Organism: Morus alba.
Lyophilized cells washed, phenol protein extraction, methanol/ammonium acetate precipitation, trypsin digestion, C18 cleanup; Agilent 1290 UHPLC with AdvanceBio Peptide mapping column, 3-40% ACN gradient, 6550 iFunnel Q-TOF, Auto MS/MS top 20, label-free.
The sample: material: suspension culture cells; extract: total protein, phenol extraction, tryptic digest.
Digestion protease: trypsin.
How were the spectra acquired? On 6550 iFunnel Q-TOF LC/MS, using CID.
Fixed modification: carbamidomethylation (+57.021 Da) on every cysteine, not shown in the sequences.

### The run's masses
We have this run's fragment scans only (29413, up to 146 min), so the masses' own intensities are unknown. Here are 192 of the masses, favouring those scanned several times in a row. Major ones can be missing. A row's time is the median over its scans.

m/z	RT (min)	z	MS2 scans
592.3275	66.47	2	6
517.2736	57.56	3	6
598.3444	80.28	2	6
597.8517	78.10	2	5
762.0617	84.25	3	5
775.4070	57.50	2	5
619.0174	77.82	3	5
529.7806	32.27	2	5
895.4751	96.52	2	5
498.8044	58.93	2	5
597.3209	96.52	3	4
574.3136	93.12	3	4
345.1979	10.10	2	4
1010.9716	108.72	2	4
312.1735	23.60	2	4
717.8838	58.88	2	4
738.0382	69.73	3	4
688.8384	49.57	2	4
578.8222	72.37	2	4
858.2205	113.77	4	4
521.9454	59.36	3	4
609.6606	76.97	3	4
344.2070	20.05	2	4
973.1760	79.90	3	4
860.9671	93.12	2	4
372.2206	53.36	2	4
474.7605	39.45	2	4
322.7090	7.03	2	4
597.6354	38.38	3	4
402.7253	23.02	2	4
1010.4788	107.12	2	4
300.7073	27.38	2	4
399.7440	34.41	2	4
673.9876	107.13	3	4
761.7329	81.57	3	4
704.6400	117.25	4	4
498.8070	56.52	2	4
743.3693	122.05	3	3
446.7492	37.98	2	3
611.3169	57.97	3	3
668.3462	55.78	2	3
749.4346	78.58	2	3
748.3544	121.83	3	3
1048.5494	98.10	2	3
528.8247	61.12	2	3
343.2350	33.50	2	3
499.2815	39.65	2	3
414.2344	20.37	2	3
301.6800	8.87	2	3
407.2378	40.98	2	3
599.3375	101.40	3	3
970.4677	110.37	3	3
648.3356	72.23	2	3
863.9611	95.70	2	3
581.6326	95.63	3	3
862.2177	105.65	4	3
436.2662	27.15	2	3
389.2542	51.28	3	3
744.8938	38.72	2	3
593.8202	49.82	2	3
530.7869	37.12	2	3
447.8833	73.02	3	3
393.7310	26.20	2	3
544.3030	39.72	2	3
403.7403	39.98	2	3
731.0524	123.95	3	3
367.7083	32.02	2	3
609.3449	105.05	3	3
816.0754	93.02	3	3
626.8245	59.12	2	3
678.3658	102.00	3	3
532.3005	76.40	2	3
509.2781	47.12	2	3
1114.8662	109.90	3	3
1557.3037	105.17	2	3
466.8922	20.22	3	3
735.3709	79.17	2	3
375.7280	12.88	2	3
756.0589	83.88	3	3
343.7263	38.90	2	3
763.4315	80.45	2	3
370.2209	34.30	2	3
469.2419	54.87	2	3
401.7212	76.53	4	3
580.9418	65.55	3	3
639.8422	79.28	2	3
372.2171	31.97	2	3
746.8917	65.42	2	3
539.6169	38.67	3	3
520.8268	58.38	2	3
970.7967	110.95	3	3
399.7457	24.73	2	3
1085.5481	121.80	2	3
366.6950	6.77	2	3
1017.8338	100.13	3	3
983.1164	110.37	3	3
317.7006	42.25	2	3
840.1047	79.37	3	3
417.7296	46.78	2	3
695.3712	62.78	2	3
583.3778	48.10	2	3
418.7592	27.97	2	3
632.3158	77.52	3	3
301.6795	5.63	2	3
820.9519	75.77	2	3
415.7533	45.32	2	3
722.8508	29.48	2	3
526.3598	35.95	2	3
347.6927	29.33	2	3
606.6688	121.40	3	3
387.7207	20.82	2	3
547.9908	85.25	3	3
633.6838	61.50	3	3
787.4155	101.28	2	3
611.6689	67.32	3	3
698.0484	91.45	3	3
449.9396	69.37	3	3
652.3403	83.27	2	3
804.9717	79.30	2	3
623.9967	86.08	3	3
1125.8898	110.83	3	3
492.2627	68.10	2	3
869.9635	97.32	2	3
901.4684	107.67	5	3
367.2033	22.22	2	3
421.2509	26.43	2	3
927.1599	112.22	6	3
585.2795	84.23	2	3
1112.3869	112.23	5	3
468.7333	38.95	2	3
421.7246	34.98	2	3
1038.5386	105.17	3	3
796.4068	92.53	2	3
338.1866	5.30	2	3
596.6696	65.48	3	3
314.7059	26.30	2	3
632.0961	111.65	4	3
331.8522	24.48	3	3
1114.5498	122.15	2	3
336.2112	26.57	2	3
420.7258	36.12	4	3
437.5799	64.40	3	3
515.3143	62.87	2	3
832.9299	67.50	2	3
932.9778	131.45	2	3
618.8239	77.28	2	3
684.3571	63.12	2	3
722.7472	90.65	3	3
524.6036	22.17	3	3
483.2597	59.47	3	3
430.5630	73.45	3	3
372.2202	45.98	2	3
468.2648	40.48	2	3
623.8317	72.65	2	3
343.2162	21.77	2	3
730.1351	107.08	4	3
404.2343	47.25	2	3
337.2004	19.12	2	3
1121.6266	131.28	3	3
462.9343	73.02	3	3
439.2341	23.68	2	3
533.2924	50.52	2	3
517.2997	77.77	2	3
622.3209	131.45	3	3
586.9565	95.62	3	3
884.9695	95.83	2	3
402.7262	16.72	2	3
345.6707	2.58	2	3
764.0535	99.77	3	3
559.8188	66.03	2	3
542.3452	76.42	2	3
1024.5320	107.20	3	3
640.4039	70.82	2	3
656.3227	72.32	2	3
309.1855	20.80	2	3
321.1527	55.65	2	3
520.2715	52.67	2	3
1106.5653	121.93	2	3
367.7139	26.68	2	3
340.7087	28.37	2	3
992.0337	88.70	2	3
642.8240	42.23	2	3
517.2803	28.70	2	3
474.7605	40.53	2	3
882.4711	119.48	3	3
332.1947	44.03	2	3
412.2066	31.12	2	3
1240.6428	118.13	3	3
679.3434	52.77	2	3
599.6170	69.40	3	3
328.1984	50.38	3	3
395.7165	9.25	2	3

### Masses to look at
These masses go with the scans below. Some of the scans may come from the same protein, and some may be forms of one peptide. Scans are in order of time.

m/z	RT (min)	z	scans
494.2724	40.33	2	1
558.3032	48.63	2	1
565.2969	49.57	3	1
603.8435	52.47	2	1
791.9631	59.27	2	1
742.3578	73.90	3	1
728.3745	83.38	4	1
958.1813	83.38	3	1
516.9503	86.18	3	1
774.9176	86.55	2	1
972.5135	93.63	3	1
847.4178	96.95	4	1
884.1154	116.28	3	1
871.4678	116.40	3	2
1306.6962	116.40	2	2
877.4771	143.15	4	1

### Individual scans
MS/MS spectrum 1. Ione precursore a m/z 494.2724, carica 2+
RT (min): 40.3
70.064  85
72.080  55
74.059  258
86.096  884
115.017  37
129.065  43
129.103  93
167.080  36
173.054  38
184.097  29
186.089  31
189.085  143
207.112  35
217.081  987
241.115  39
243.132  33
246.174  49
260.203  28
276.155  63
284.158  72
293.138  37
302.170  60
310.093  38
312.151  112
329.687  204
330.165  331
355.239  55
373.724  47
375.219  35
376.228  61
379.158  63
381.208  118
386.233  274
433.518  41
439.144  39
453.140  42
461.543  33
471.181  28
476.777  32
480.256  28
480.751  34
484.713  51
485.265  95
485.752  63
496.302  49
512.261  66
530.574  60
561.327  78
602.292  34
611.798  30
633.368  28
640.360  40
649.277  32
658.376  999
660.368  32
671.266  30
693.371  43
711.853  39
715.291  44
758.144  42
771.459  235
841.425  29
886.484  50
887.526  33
Fragment annotation: 276.155 y2 | 375.219 y3 | 561.327 y5 | 658.376 y6 | 329.687 y6++ | 771.459 y7 | 386.233 y7++ | 886.484 y8 | 217.081 b2 | 330.165 b3 | 841.425 b8 | 129.103 y1-H2O | 640.360 y6-H2O | 312.151 b3-H2O | 74.059 a1 | 189.085 a2 | 302.170 a3 | 485.265 precursor-H2O++ | 485.752 precursor-NH3++ | 284.158 int PSV | 70.064 imm(P) | 72.080 imm(V) | 86.096 imm(L/I)
Putative peptide: TDLPSVVEK, 99%
Source protein: Alcohol dehydrogenase 1 (L484_000865, W9SL73, Morus notabilis)

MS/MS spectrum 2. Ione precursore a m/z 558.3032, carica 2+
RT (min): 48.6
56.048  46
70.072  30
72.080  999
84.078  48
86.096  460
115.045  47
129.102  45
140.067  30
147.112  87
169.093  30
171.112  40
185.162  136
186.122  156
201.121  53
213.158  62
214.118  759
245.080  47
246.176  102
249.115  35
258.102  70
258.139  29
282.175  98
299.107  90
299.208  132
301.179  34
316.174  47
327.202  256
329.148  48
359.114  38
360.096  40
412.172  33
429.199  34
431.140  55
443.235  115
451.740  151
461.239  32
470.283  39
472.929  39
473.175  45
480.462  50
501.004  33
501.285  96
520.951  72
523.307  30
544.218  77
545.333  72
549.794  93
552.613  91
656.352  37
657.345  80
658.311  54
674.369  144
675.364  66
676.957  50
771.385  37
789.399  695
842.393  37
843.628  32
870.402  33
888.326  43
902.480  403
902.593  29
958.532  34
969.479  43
Fragment annotation: 147.112 y1 | 545.333 y5 | 674.369 y6 | 789.399 y7 | 902.480 y8 | 451.740 y8++ | 501.285 y9++ | 214.118 b3 | 327.202 b4 | 969.479 b10 | 129.102 y1-H2O | 656.352 y6-H2O | 657.345 y6-NH3 | 771.385 y7-H2O | 443.235 y8-NH3++ | 186.122 a3 | 299.208 a4 | 549.794 precursor-NH3++ | 185.162 int VI-CO | 213.158 int VI | 429.199 int EDAL | 431.140 int DEDA | 72.080 imm(V) | 86.096 imm(L/I)
Putative peptide: GGVIDEDALVK, 99%
Source protein: D-3-phosphoglycerate dehydrogenase (L484_027470, W9RY65, Morus notabilis)

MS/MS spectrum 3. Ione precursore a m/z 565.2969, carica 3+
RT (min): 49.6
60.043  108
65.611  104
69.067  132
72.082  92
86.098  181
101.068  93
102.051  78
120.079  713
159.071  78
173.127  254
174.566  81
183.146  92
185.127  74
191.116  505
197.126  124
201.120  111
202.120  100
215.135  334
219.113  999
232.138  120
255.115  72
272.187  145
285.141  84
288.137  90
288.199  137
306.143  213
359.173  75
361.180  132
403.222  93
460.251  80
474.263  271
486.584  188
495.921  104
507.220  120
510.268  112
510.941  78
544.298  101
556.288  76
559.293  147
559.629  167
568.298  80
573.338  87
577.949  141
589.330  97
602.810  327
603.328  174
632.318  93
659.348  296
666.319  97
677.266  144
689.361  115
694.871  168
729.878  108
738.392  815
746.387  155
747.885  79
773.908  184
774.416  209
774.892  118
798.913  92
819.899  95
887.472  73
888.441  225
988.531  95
Fragment annotation: 232.138 y2 | 361.180 y3 | 460.251 y4 | 988.531 y9 | 559.293 y10++ | 602.810 y11++ | 659.348 y12++ | 694.871 y13++ | 738.392 y14++ | 773.908 y15++ | 219.113 b2 | 306.143 b3 | 729.878 y14-NH3++ | 288.137 b3-H2O | 359.173 b4-H2O | 191.116 a2 | 559.629 precursor-NH3+++ | 185.127 int AI | 60.043 imm(S) | 72.082 imm(V) | 86.098 imm(L/I) | 120.079 imm(F) | 774.416 y15++ isotope
Putative peptide: FASAISETGEIKVEGR, 99%
Source protein: D-3-phosphoglycerate dehydrogenase (L484_027470, W9RY65, Morus notabilis)

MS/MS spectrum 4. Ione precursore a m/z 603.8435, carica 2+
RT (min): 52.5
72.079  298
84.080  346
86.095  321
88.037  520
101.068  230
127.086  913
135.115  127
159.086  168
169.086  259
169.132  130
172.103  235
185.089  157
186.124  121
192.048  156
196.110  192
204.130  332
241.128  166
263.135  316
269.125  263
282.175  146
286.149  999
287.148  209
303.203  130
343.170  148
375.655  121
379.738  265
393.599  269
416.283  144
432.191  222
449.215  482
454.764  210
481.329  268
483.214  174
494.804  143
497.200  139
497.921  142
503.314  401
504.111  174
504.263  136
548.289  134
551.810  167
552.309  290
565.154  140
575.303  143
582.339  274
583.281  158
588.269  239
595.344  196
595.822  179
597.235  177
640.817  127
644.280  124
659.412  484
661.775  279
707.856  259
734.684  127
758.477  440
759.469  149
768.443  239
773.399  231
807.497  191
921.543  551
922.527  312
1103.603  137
Fragment annotation: 303.203 y3 | 416.283 y4 | 503.314 y5 | 659.412 y7 | 758.477 y8 | 379.738 y8++ | 921.543 y9 | 286.149 b2 | 449.215 b3 | 548.289 b4 | 186.124 y2-H2O | 269.125 b2-NH3 | 432.191 b3-NH3 | 588.269 b5-NH3 | 773.399 b7-H2O | 595.344 precursor-NH3++ | 72.079 imm(V) | 84.080 imm(K-NH3) | 86.095 imm(L/I)
Putative peptide: NK(carb)YVGVSLVGK, 90%
Source protein: D-3-phosphoglycerate dehydrogenase (L484_027470, W9RY65, Morus notabilis)

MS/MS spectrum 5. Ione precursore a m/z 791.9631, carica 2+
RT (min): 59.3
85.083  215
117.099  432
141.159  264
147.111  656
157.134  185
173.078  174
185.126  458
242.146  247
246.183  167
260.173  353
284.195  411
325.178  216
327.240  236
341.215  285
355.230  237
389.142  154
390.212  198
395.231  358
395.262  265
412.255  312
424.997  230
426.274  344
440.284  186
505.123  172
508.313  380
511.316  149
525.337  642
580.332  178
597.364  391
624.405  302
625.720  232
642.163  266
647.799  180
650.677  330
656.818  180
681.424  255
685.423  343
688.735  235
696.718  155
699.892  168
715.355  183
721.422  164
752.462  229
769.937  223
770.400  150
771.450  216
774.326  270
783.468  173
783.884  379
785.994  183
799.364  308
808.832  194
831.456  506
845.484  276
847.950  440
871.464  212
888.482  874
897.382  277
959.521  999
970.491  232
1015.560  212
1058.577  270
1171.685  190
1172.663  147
Fragment annotation: 147.111 y1 | 246.183 y2 | 831.456 y8 | 888.482 y9 | 959.521 y10 | 1058.577 y11 | 1171.685 y12 | 699.892 y14++ | 185.126 b2 | 284.195 b3 | 412.255 b4 | 525.337 b5 | 624.405 b6 | 752.462 b8 | 871.464 y9-NH3 | 395.231 b4-NH3 | 508.313 b5-NH3 | 157.134 a2 | 783.468 precursor-NH3++ | 341.215 int VQL | 440.284 int VQLV
Putative peptide: LAVQLVAGGSGVK(carb)NVK, 70%; or LAVQLVAGGSGVKNVK(carb), 15%
Source protein: D-3-phosphoglycerate dehydrogenase (L484_027470, W9RY65, Morus notabilis)

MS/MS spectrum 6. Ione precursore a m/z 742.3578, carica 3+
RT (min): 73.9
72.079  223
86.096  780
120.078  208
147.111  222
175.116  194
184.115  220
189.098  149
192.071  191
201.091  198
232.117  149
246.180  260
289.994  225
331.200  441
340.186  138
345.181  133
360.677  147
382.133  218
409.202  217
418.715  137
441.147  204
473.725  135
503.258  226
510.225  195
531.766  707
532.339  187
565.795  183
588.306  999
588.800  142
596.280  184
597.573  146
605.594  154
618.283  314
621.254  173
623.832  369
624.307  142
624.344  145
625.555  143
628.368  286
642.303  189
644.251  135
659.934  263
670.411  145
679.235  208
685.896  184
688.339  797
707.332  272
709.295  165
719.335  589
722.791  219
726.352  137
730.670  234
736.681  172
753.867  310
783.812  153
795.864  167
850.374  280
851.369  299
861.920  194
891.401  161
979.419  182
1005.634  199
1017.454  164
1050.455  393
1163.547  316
Fragment annotation: 175.116 y1 | 503.258 y5 | 618.283 y6 | 719.335 y7 | 850.374 y8 | 979.419 y9 | 1050.455 y10 | 1163.547 y11 | 382.133 b3 | 510.225 b4 | 531.766 b9++ | 588.306 b10++ | 623.832 b11++ | 688.339 b12++ | 753.867 b13++ | 861.920 b15++ | 409.202 b7-NH3++ | 473.725 b8-NH3++ | 795.864 b14-NH3++ | 1017.454 b19-NH3++ | 736.681 precursor-NH3+++ | 72.079 imm(V) | 86.096 imm(L/I) | 851.369 y8 isotope
Putative peptide: DHEKPVQEVIAEMTDGGVDR, 99%
Source protein: Alcohol dehydrogenase 1 (L484_000865, W9SL73, Morus notabilis)

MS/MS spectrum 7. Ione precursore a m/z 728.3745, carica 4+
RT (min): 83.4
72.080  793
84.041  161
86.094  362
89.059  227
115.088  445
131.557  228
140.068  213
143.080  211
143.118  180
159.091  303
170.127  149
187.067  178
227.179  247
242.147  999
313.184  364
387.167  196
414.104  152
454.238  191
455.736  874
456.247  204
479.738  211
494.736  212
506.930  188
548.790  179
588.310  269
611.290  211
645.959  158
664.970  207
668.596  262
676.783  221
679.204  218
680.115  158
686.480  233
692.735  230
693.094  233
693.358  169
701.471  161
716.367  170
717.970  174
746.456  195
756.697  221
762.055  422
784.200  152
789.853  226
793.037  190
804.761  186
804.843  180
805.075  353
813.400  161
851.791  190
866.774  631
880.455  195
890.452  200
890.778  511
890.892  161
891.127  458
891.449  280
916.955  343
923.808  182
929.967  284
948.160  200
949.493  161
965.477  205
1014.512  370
Fragment annotation: 588.310 y5 | 716.367 y6 | 813.400 y7 | 455.736 y8++ | 866.774 y23+++ | 890.452 y24+++ | 143.080 b2 | 242.147 b3 | 313.184 b4 | 965.477 b18++ | 115.088 a2 | 72.080 imm(V) | 86.094 imm(L/I) | 159.091 imm(W) | 890.778 y24+++ isotope
Putative peptide: AAVAWEAGKPLVIEEVEVAPPQANEVR + a potassium ion in place of a proton (+37.956 Da) (site open), 40%
Source protein: Alcohol dehydrogenase 1 (L484_000865, W9SL73, Morus notabilis), if the peptide is right

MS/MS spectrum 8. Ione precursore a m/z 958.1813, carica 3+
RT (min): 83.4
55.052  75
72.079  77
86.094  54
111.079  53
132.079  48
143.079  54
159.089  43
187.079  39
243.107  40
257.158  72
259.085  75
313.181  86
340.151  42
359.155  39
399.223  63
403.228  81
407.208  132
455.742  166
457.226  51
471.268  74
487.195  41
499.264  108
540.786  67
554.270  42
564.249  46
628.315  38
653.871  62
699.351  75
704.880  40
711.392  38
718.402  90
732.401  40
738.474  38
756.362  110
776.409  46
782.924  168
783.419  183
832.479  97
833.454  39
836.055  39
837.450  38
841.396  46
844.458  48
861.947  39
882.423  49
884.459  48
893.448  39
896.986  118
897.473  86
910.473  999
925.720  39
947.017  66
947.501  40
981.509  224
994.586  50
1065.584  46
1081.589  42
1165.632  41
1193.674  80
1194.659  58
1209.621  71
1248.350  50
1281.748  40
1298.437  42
Fragment annotation: 403.228 y3 | 407.208 y7++ | 910.473 y8 | 455.742 y8++ | 540.786 y10++ | 1209.621 y11 | 143.079 b2 | 313.181 b4 | 499.264 b5 | 628.315 b6 | 699.351 b7 | 756.362 b8 | 884.459 b9 | 981.509 b10 | 1193.674 b12 | 653.871 b13++ | 718.402 b14++ | 782.924 b15++ | 896.986 b17++ | 257.158 y2-NH3 | 893.448 y8-NH3 | 471.268 a5 | 399.223 int VEVA | 457.226 int EVEV | 72.079 imm(V) | 86.094 imm(L/I) | 159.089 imm(W)
Putative peptide: AAVAWEAGKPLVIEEVEVAPPQANEVR, 99%
Source protein: Alcohol dehydrogenase 1 (L484_000865, W9SL73, Morus notabilis)

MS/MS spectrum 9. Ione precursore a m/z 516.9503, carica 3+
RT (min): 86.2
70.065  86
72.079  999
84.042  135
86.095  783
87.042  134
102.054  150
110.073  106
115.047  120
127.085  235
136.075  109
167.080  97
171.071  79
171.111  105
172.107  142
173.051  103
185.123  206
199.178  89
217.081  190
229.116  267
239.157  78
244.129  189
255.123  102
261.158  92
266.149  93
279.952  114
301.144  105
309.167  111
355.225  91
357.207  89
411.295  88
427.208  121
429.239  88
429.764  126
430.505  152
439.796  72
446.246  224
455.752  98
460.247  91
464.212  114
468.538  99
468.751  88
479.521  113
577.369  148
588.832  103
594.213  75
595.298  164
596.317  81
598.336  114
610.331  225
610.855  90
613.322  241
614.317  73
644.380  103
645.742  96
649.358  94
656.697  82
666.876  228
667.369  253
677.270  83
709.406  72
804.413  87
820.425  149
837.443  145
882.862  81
Fragment annotation: 261.158 y2 | 837.443 y6 | 610.331 y10++ | 666.876 y11++ | 217.081 b2 | 613.322 b6 | 244.129 y2-NH3 | 357.207 y3-NH3 | 820.425 y6-NH3 | 460.247 y7-NH3++ | 595.298 b6-H2O | 464.212 int EK(carb)Y | 70.065 imm(P) | 72.079 imm(V) | 86.095 imm(L/I) | 102.054 imm(E) | 136.075 imm(Y)
Putative peptide: TDLPSVVEK(carb)YLNK, 25%; or TDLPSVVEKYLNK(carb), 10%
Source protein: Alcohol dehydrogenase 1 (L484_000865, W9SL73, Morus notabilis), if the peptide is right

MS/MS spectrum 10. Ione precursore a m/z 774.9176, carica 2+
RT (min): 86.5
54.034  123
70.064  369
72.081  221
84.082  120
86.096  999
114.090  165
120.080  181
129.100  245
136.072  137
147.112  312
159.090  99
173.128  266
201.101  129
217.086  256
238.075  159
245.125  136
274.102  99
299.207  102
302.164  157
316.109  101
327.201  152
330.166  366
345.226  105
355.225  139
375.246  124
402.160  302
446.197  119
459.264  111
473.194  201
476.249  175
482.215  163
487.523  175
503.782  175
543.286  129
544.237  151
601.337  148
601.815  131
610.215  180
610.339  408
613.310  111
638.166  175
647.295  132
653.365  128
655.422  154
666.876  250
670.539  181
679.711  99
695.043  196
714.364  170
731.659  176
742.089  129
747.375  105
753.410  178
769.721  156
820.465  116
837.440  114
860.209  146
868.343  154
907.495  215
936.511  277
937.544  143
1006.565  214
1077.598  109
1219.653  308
Fragment annotation: 147.112 y1 | 837.440 y6 | 936.511 y7 | 1219.653 y10 | 610.339 y10++ | 666.876 y11++ | 217.086 b2 | 330.166 b3 | 613.310 b6 | 129.100 y1-H2O | 601.337 y10-H2O++ | 601.815 y10-NH3++ | 302.164 a3 | 70.064 imm(P) | 72.081 imm(V) | 86.096 imm(L/I) | 136.072 imm(Y)
Putative peptide: TDLPSVVEK(carb)YLNK, 35%
Source protein: Alcohol dehydrogenase 1 (L484_000865, W9SL73, Morus notabilis), if the peptide is right

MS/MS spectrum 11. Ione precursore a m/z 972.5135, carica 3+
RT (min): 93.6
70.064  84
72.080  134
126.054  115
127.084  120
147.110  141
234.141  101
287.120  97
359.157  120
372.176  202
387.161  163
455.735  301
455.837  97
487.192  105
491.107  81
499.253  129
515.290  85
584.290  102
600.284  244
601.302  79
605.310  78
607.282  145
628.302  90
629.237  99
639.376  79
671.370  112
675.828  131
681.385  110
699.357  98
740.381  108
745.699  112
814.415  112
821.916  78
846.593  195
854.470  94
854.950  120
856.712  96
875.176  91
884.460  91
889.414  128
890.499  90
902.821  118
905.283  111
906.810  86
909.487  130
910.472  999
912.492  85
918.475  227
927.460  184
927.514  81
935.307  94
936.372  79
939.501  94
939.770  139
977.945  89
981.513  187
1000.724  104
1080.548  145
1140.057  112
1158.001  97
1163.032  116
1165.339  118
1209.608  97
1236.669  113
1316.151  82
Fragment annotation: 910.472 y8 | 455.735 y8++ | 981.513 y9 | 1209.608 y11 | 605.310 y11++ | 628.302 b6 | 699.357 b7 | 927.460 b9 | 1236.669 b12 | 918.475 b17++ | 499.253 y4-H2O | 909.487 b17-H2O++ | 372.176 int IEE | 387.161 int AWE | 70.064 imm(P) | 72.080 imm(V)
Putative peptide: AAVAWEAGK(carb)PLVIEEVEVAPPQANEVR, 40%
Source protein: Alcohol dehydrogenase 1 (L484_000865, W9SL73, Morus notabilis), if the peptide is right

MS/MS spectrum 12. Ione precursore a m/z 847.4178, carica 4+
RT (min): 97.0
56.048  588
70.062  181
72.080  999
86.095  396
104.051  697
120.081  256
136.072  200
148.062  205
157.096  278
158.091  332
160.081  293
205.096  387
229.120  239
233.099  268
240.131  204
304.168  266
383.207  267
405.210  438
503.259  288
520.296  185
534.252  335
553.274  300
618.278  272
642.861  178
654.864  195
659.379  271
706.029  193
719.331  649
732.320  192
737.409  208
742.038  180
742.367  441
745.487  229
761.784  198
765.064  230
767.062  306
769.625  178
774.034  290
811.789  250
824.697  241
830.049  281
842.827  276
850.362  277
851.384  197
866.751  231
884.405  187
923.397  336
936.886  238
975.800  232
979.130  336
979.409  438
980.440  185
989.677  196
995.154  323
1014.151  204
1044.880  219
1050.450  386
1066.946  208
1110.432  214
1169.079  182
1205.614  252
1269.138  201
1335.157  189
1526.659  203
Fragment annotation: 503.259 y5 | 618.278 y6 | 719.331 y7 | 850.362 y8 | 979.409 y9 | 1050.450 y10 | 742.367 y20+++ | 205.096 b2 | 304.168 b3 | 405.210 b4 | 534.252 b5 | 742.038 b19+++ | 1169.079 b20++ | 1269.138 b22++ | 158.091 y1-NH3 | 157.096 int GV | 229.120 int EV | 72.080 imm(V) | 86.095 imm(L/I) | 104.051 imm(M) | 120.081 imm(F)
Putative peptide: FGVTEFVNPK(carb)DHEKPVQEVIAEMTDGGVDR, 20%; or FGVTEFVNPKDHEK(carb)PVQEVIAEMTDGGVDR, 10%
Source protein: Alcohol dehydrogenase 1 (L484_000865, W9SL73, Morus notabilis), if the peptide is right

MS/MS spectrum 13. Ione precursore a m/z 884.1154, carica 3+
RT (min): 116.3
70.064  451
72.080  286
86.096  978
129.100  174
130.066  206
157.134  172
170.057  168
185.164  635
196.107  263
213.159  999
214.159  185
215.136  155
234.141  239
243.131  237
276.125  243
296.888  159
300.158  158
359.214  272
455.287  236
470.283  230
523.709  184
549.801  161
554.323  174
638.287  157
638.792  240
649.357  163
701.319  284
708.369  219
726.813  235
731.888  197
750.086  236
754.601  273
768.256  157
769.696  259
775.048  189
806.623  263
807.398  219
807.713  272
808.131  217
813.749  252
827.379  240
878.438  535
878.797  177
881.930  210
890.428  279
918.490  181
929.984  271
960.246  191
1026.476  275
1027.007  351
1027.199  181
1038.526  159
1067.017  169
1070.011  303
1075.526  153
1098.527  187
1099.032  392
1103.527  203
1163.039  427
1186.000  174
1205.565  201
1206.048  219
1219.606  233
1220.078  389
Fragment annotation: no ion series assigned
Putative peptide: no peptide assigned

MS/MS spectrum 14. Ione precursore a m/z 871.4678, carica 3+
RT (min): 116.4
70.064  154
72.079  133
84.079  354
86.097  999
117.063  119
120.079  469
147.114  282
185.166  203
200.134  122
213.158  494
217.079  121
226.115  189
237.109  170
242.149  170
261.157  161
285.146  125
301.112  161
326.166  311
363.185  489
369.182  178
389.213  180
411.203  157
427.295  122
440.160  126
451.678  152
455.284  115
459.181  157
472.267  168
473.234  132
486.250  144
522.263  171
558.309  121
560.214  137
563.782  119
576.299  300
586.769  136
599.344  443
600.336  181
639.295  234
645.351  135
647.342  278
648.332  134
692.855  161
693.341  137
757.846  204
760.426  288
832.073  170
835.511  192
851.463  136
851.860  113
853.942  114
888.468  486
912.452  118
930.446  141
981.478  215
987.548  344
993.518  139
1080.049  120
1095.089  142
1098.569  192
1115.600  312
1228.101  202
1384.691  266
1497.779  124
Fragment annotation: 147.114 y1 | 363.185 y3 | 576.299 y5 | 647.342 y6 | 760.426 y7 | 888.468 y8 | 987.548 y9 | 1115.600 y10 | 558.309 y10++ | 213.158 b2 | 455.284 b4 | 599.344 b6 | 912.452 b9 | 1384.691 b13 | 1497.779 b14 | 1098.569 y10-NH3 | 185.166 a2 | 242.149 int IQ | 261.157 int FI | 639.295 int PESPLD | 70.064 imm(P) | 72.079 imm(V) | 86.097 imm(L/I) | 120.079 imm(F)
Putative peptide: VILEGSPESPLDFIQVQIANVESK, 99%
Source protein: D-3-phosphoglycerate dehydrogenase (L484_027470, W9RY65, Morus notabilis)

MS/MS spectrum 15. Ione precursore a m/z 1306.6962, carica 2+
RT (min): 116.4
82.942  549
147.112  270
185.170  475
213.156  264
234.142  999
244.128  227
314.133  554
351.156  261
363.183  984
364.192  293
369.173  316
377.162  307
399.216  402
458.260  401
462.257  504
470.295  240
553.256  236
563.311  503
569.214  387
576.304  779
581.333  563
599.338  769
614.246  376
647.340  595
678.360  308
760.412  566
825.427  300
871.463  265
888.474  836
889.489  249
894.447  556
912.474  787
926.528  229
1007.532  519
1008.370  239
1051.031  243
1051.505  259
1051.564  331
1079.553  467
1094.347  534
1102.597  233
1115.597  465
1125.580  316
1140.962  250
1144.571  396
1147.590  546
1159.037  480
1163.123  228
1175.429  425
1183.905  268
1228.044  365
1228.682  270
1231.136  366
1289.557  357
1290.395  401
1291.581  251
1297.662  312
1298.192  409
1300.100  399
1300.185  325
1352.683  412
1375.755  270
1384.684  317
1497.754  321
Same neutral mass as scan 14, in a different charge state and at about the same time. Recurring here: scan 14's b14, y1, y3, y5, y6, y7, y8 and y10.
Fragment annotation: 147.112 y1 | 234.142 y2 | 363.183 y3 | 462.257 y4 | 576.304 y5 | 647.340 y6 | 760.412 y7 | 888.474 y8 | 1115.597 y10 | 1228.682 y11 | 1375.755 y12 | 1007.532 y18++ | 1051.031 y19++ | 1079.553 y20++ | 213.156 b2 | 599.338 b6 | 825.427 b8 | 912.474 b9 | 1384.684 b13 | 1497.754 b14 | 871.463 y8-NH3 | 581.333 b6-H2O | 894.447 b9-H2O | 1297.662 precursor-H2O++ | 1298.192 precursor-NH3++ | 314.133 int SPE
Putative peptide: VILEGSPESPLDFIQVQIANVESK, 99%
Source protein: D-3-phosphoglycerate dehydrogenase (L484_027470, W9RY65, Morus notabilis)

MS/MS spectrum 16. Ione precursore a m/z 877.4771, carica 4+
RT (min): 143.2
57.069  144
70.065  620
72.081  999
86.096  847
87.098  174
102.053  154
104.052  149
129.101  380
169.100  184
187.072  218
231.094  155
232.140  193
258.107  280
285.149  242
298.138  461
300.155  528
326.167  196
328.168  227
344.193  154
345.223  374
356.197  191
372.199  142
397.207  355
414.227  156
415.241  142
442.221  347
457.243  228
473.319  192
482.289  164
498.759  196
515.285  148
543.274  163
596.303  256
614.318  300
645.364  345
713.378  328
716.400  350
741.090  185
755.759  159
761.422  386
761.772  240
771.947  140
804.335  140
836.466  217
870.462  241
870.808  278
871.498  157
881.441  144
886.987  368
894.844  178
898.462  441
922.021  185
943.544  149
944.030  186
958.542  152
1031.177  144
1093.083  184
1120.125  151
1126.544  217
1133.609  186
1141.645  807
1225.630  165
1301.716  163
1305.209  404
Fragment annotation: 232.140 y2 | 345.223 y3 | 645.364 y5 | 716.400 y6 | 415.241 y7++ | 958.542 y8 | 1301.716 y11 | 771.947 y13++ | 836.466 y14++ | 886.987 y15++ | 943.544 y16++ | 1141.645 y20++ | 761.422 y20+++ | 1305.209 y23++ | 870.462 y23+++ | 187.072 b2 | 300.155 b3 | 442.221 b5 | 543.274 b6 | 614.318 b7 | 713.378 b8 | 898.462 b10 | 1126.544 b12 | 1225.630 b13 | 596.303 b7-H2O | 881.441 b10-NH3 | 231.094 int TE | 298.138 int PAE | 328.168 int PMV | 344.193 int PFV | 397.207 int VPAE | 70.065 imm(P) | 72.081 imm(V) | 86.096 imm(L/I) | 102.053 imm(E) | 104.052 imm(M) | 87.098 imm(L/I) isotope
Putative peptide: GELAATAVNAPMVPAEVLTELKPFVELAEK(carb)LGR, 60%
Source protein: D-3-phosphoglycerate dehydrogenase (L484_027470, W9RY65, Morus notabilis), if the peptide is right

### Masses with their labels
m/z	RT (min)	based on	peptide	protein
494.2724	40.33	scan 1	TDLPSVVEK	Alcohol dehydrogenase 1 (W9SL73)
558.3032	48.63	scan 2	GGVIDEDALVK	D-3-phosphoglycerate dehydrogenase (W9RY65)
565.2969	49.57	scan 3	FASAISETGEIKVEGR	D-3-phosphoglycerate dehydrogenase (W9RY65)
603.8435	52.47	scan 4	NK(carb)YVGVSLVGK	D-3-phosphoglycerate dehydrogenase (W9RY65)
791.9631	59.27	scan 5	LAVQLVAGGSGVK(carb)NVK (site uncertain)	D-3-phosphoglycerate dehydrogenase (W9RY65)
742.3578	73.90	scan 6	DHEKPVQEVIAEMTDGGVDR	Alcohol dehydrogenase 1 (W9SL73)
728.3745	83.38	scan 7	AAVAWEAGKPLVIEEVEVAPPQANEVR + a potassium ion in place of a proton (+37.956 Da) (site open) (only a guess)	Alcohol dehydrogenase 1 (W9SL73), if the peptide is right
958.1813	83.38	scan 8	AAVAWEAGKPLVIEEVEVAPPQANEVR	Alcohol dehydrogenase 1 (W9SL73)
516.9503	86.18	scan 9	TDLPSVVEK(carb)YLNK (only a guess)	Alcohol dehydrogenase 1 (W9SL73), if the peptide is right
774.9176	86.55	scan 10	TDLPSVVEK(carb)YLNK (only a guess)	Alcohol dehydrogenase 1 (W9SL73), if the peptide is right
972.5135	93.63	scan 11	AAVAWEAGK(carb)PLVIEEVEVAPPQANEVR (only a guess)	Alcohol dehydrogenase 1 (W9SL73), if the peptide is right
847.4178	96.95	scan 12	FGVTEFVNPK(carb)DHEKPVQEVIAEMTDGGVDR (only a guess)	Alcohol dehydrogenase 1 (W9SL73), if the peptide is right
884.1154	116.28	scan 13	unassigned	-
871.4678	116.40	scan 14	VILEGSPESPLDFIQVQIANVESK	D-3-phosphoglycerate dehydrogenase (W9RY65)
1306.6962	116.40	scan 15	VILEGSPESPLDFIQVQIANVESK	D-3-phosphoglycerate dehydrogenase (W9RY65)
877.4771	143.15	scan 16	GELAATAVNAPMVPAEVLTELKPFVELAEK(carb)LGR (uncertain)	D-3-phosphoglycerate dehydrogenase (W9RY65), if the peptide is right

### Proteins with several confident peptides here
- Scans 1, 6 and 8: 3 peptides of Alcohol dehydrogenase 1 (L484_000865, W9SL73, Morus notabilis). These scans cover residues 13-39, 249-268 and 357-365 of its 441 residues. Scans 7, 9, 10, 11 and 12 may belong here too.
- Scans 2, 3, 4, 5, 14 and 15: 5 peptides of D-3-phosphoglycerate dehydrogenase (L484_027470, W9RY65, Morus notabilis). These scans cover residues 8-18, 109-119, 215-230 and 285-324 of its 420 residues. Scan 16 may belong here too.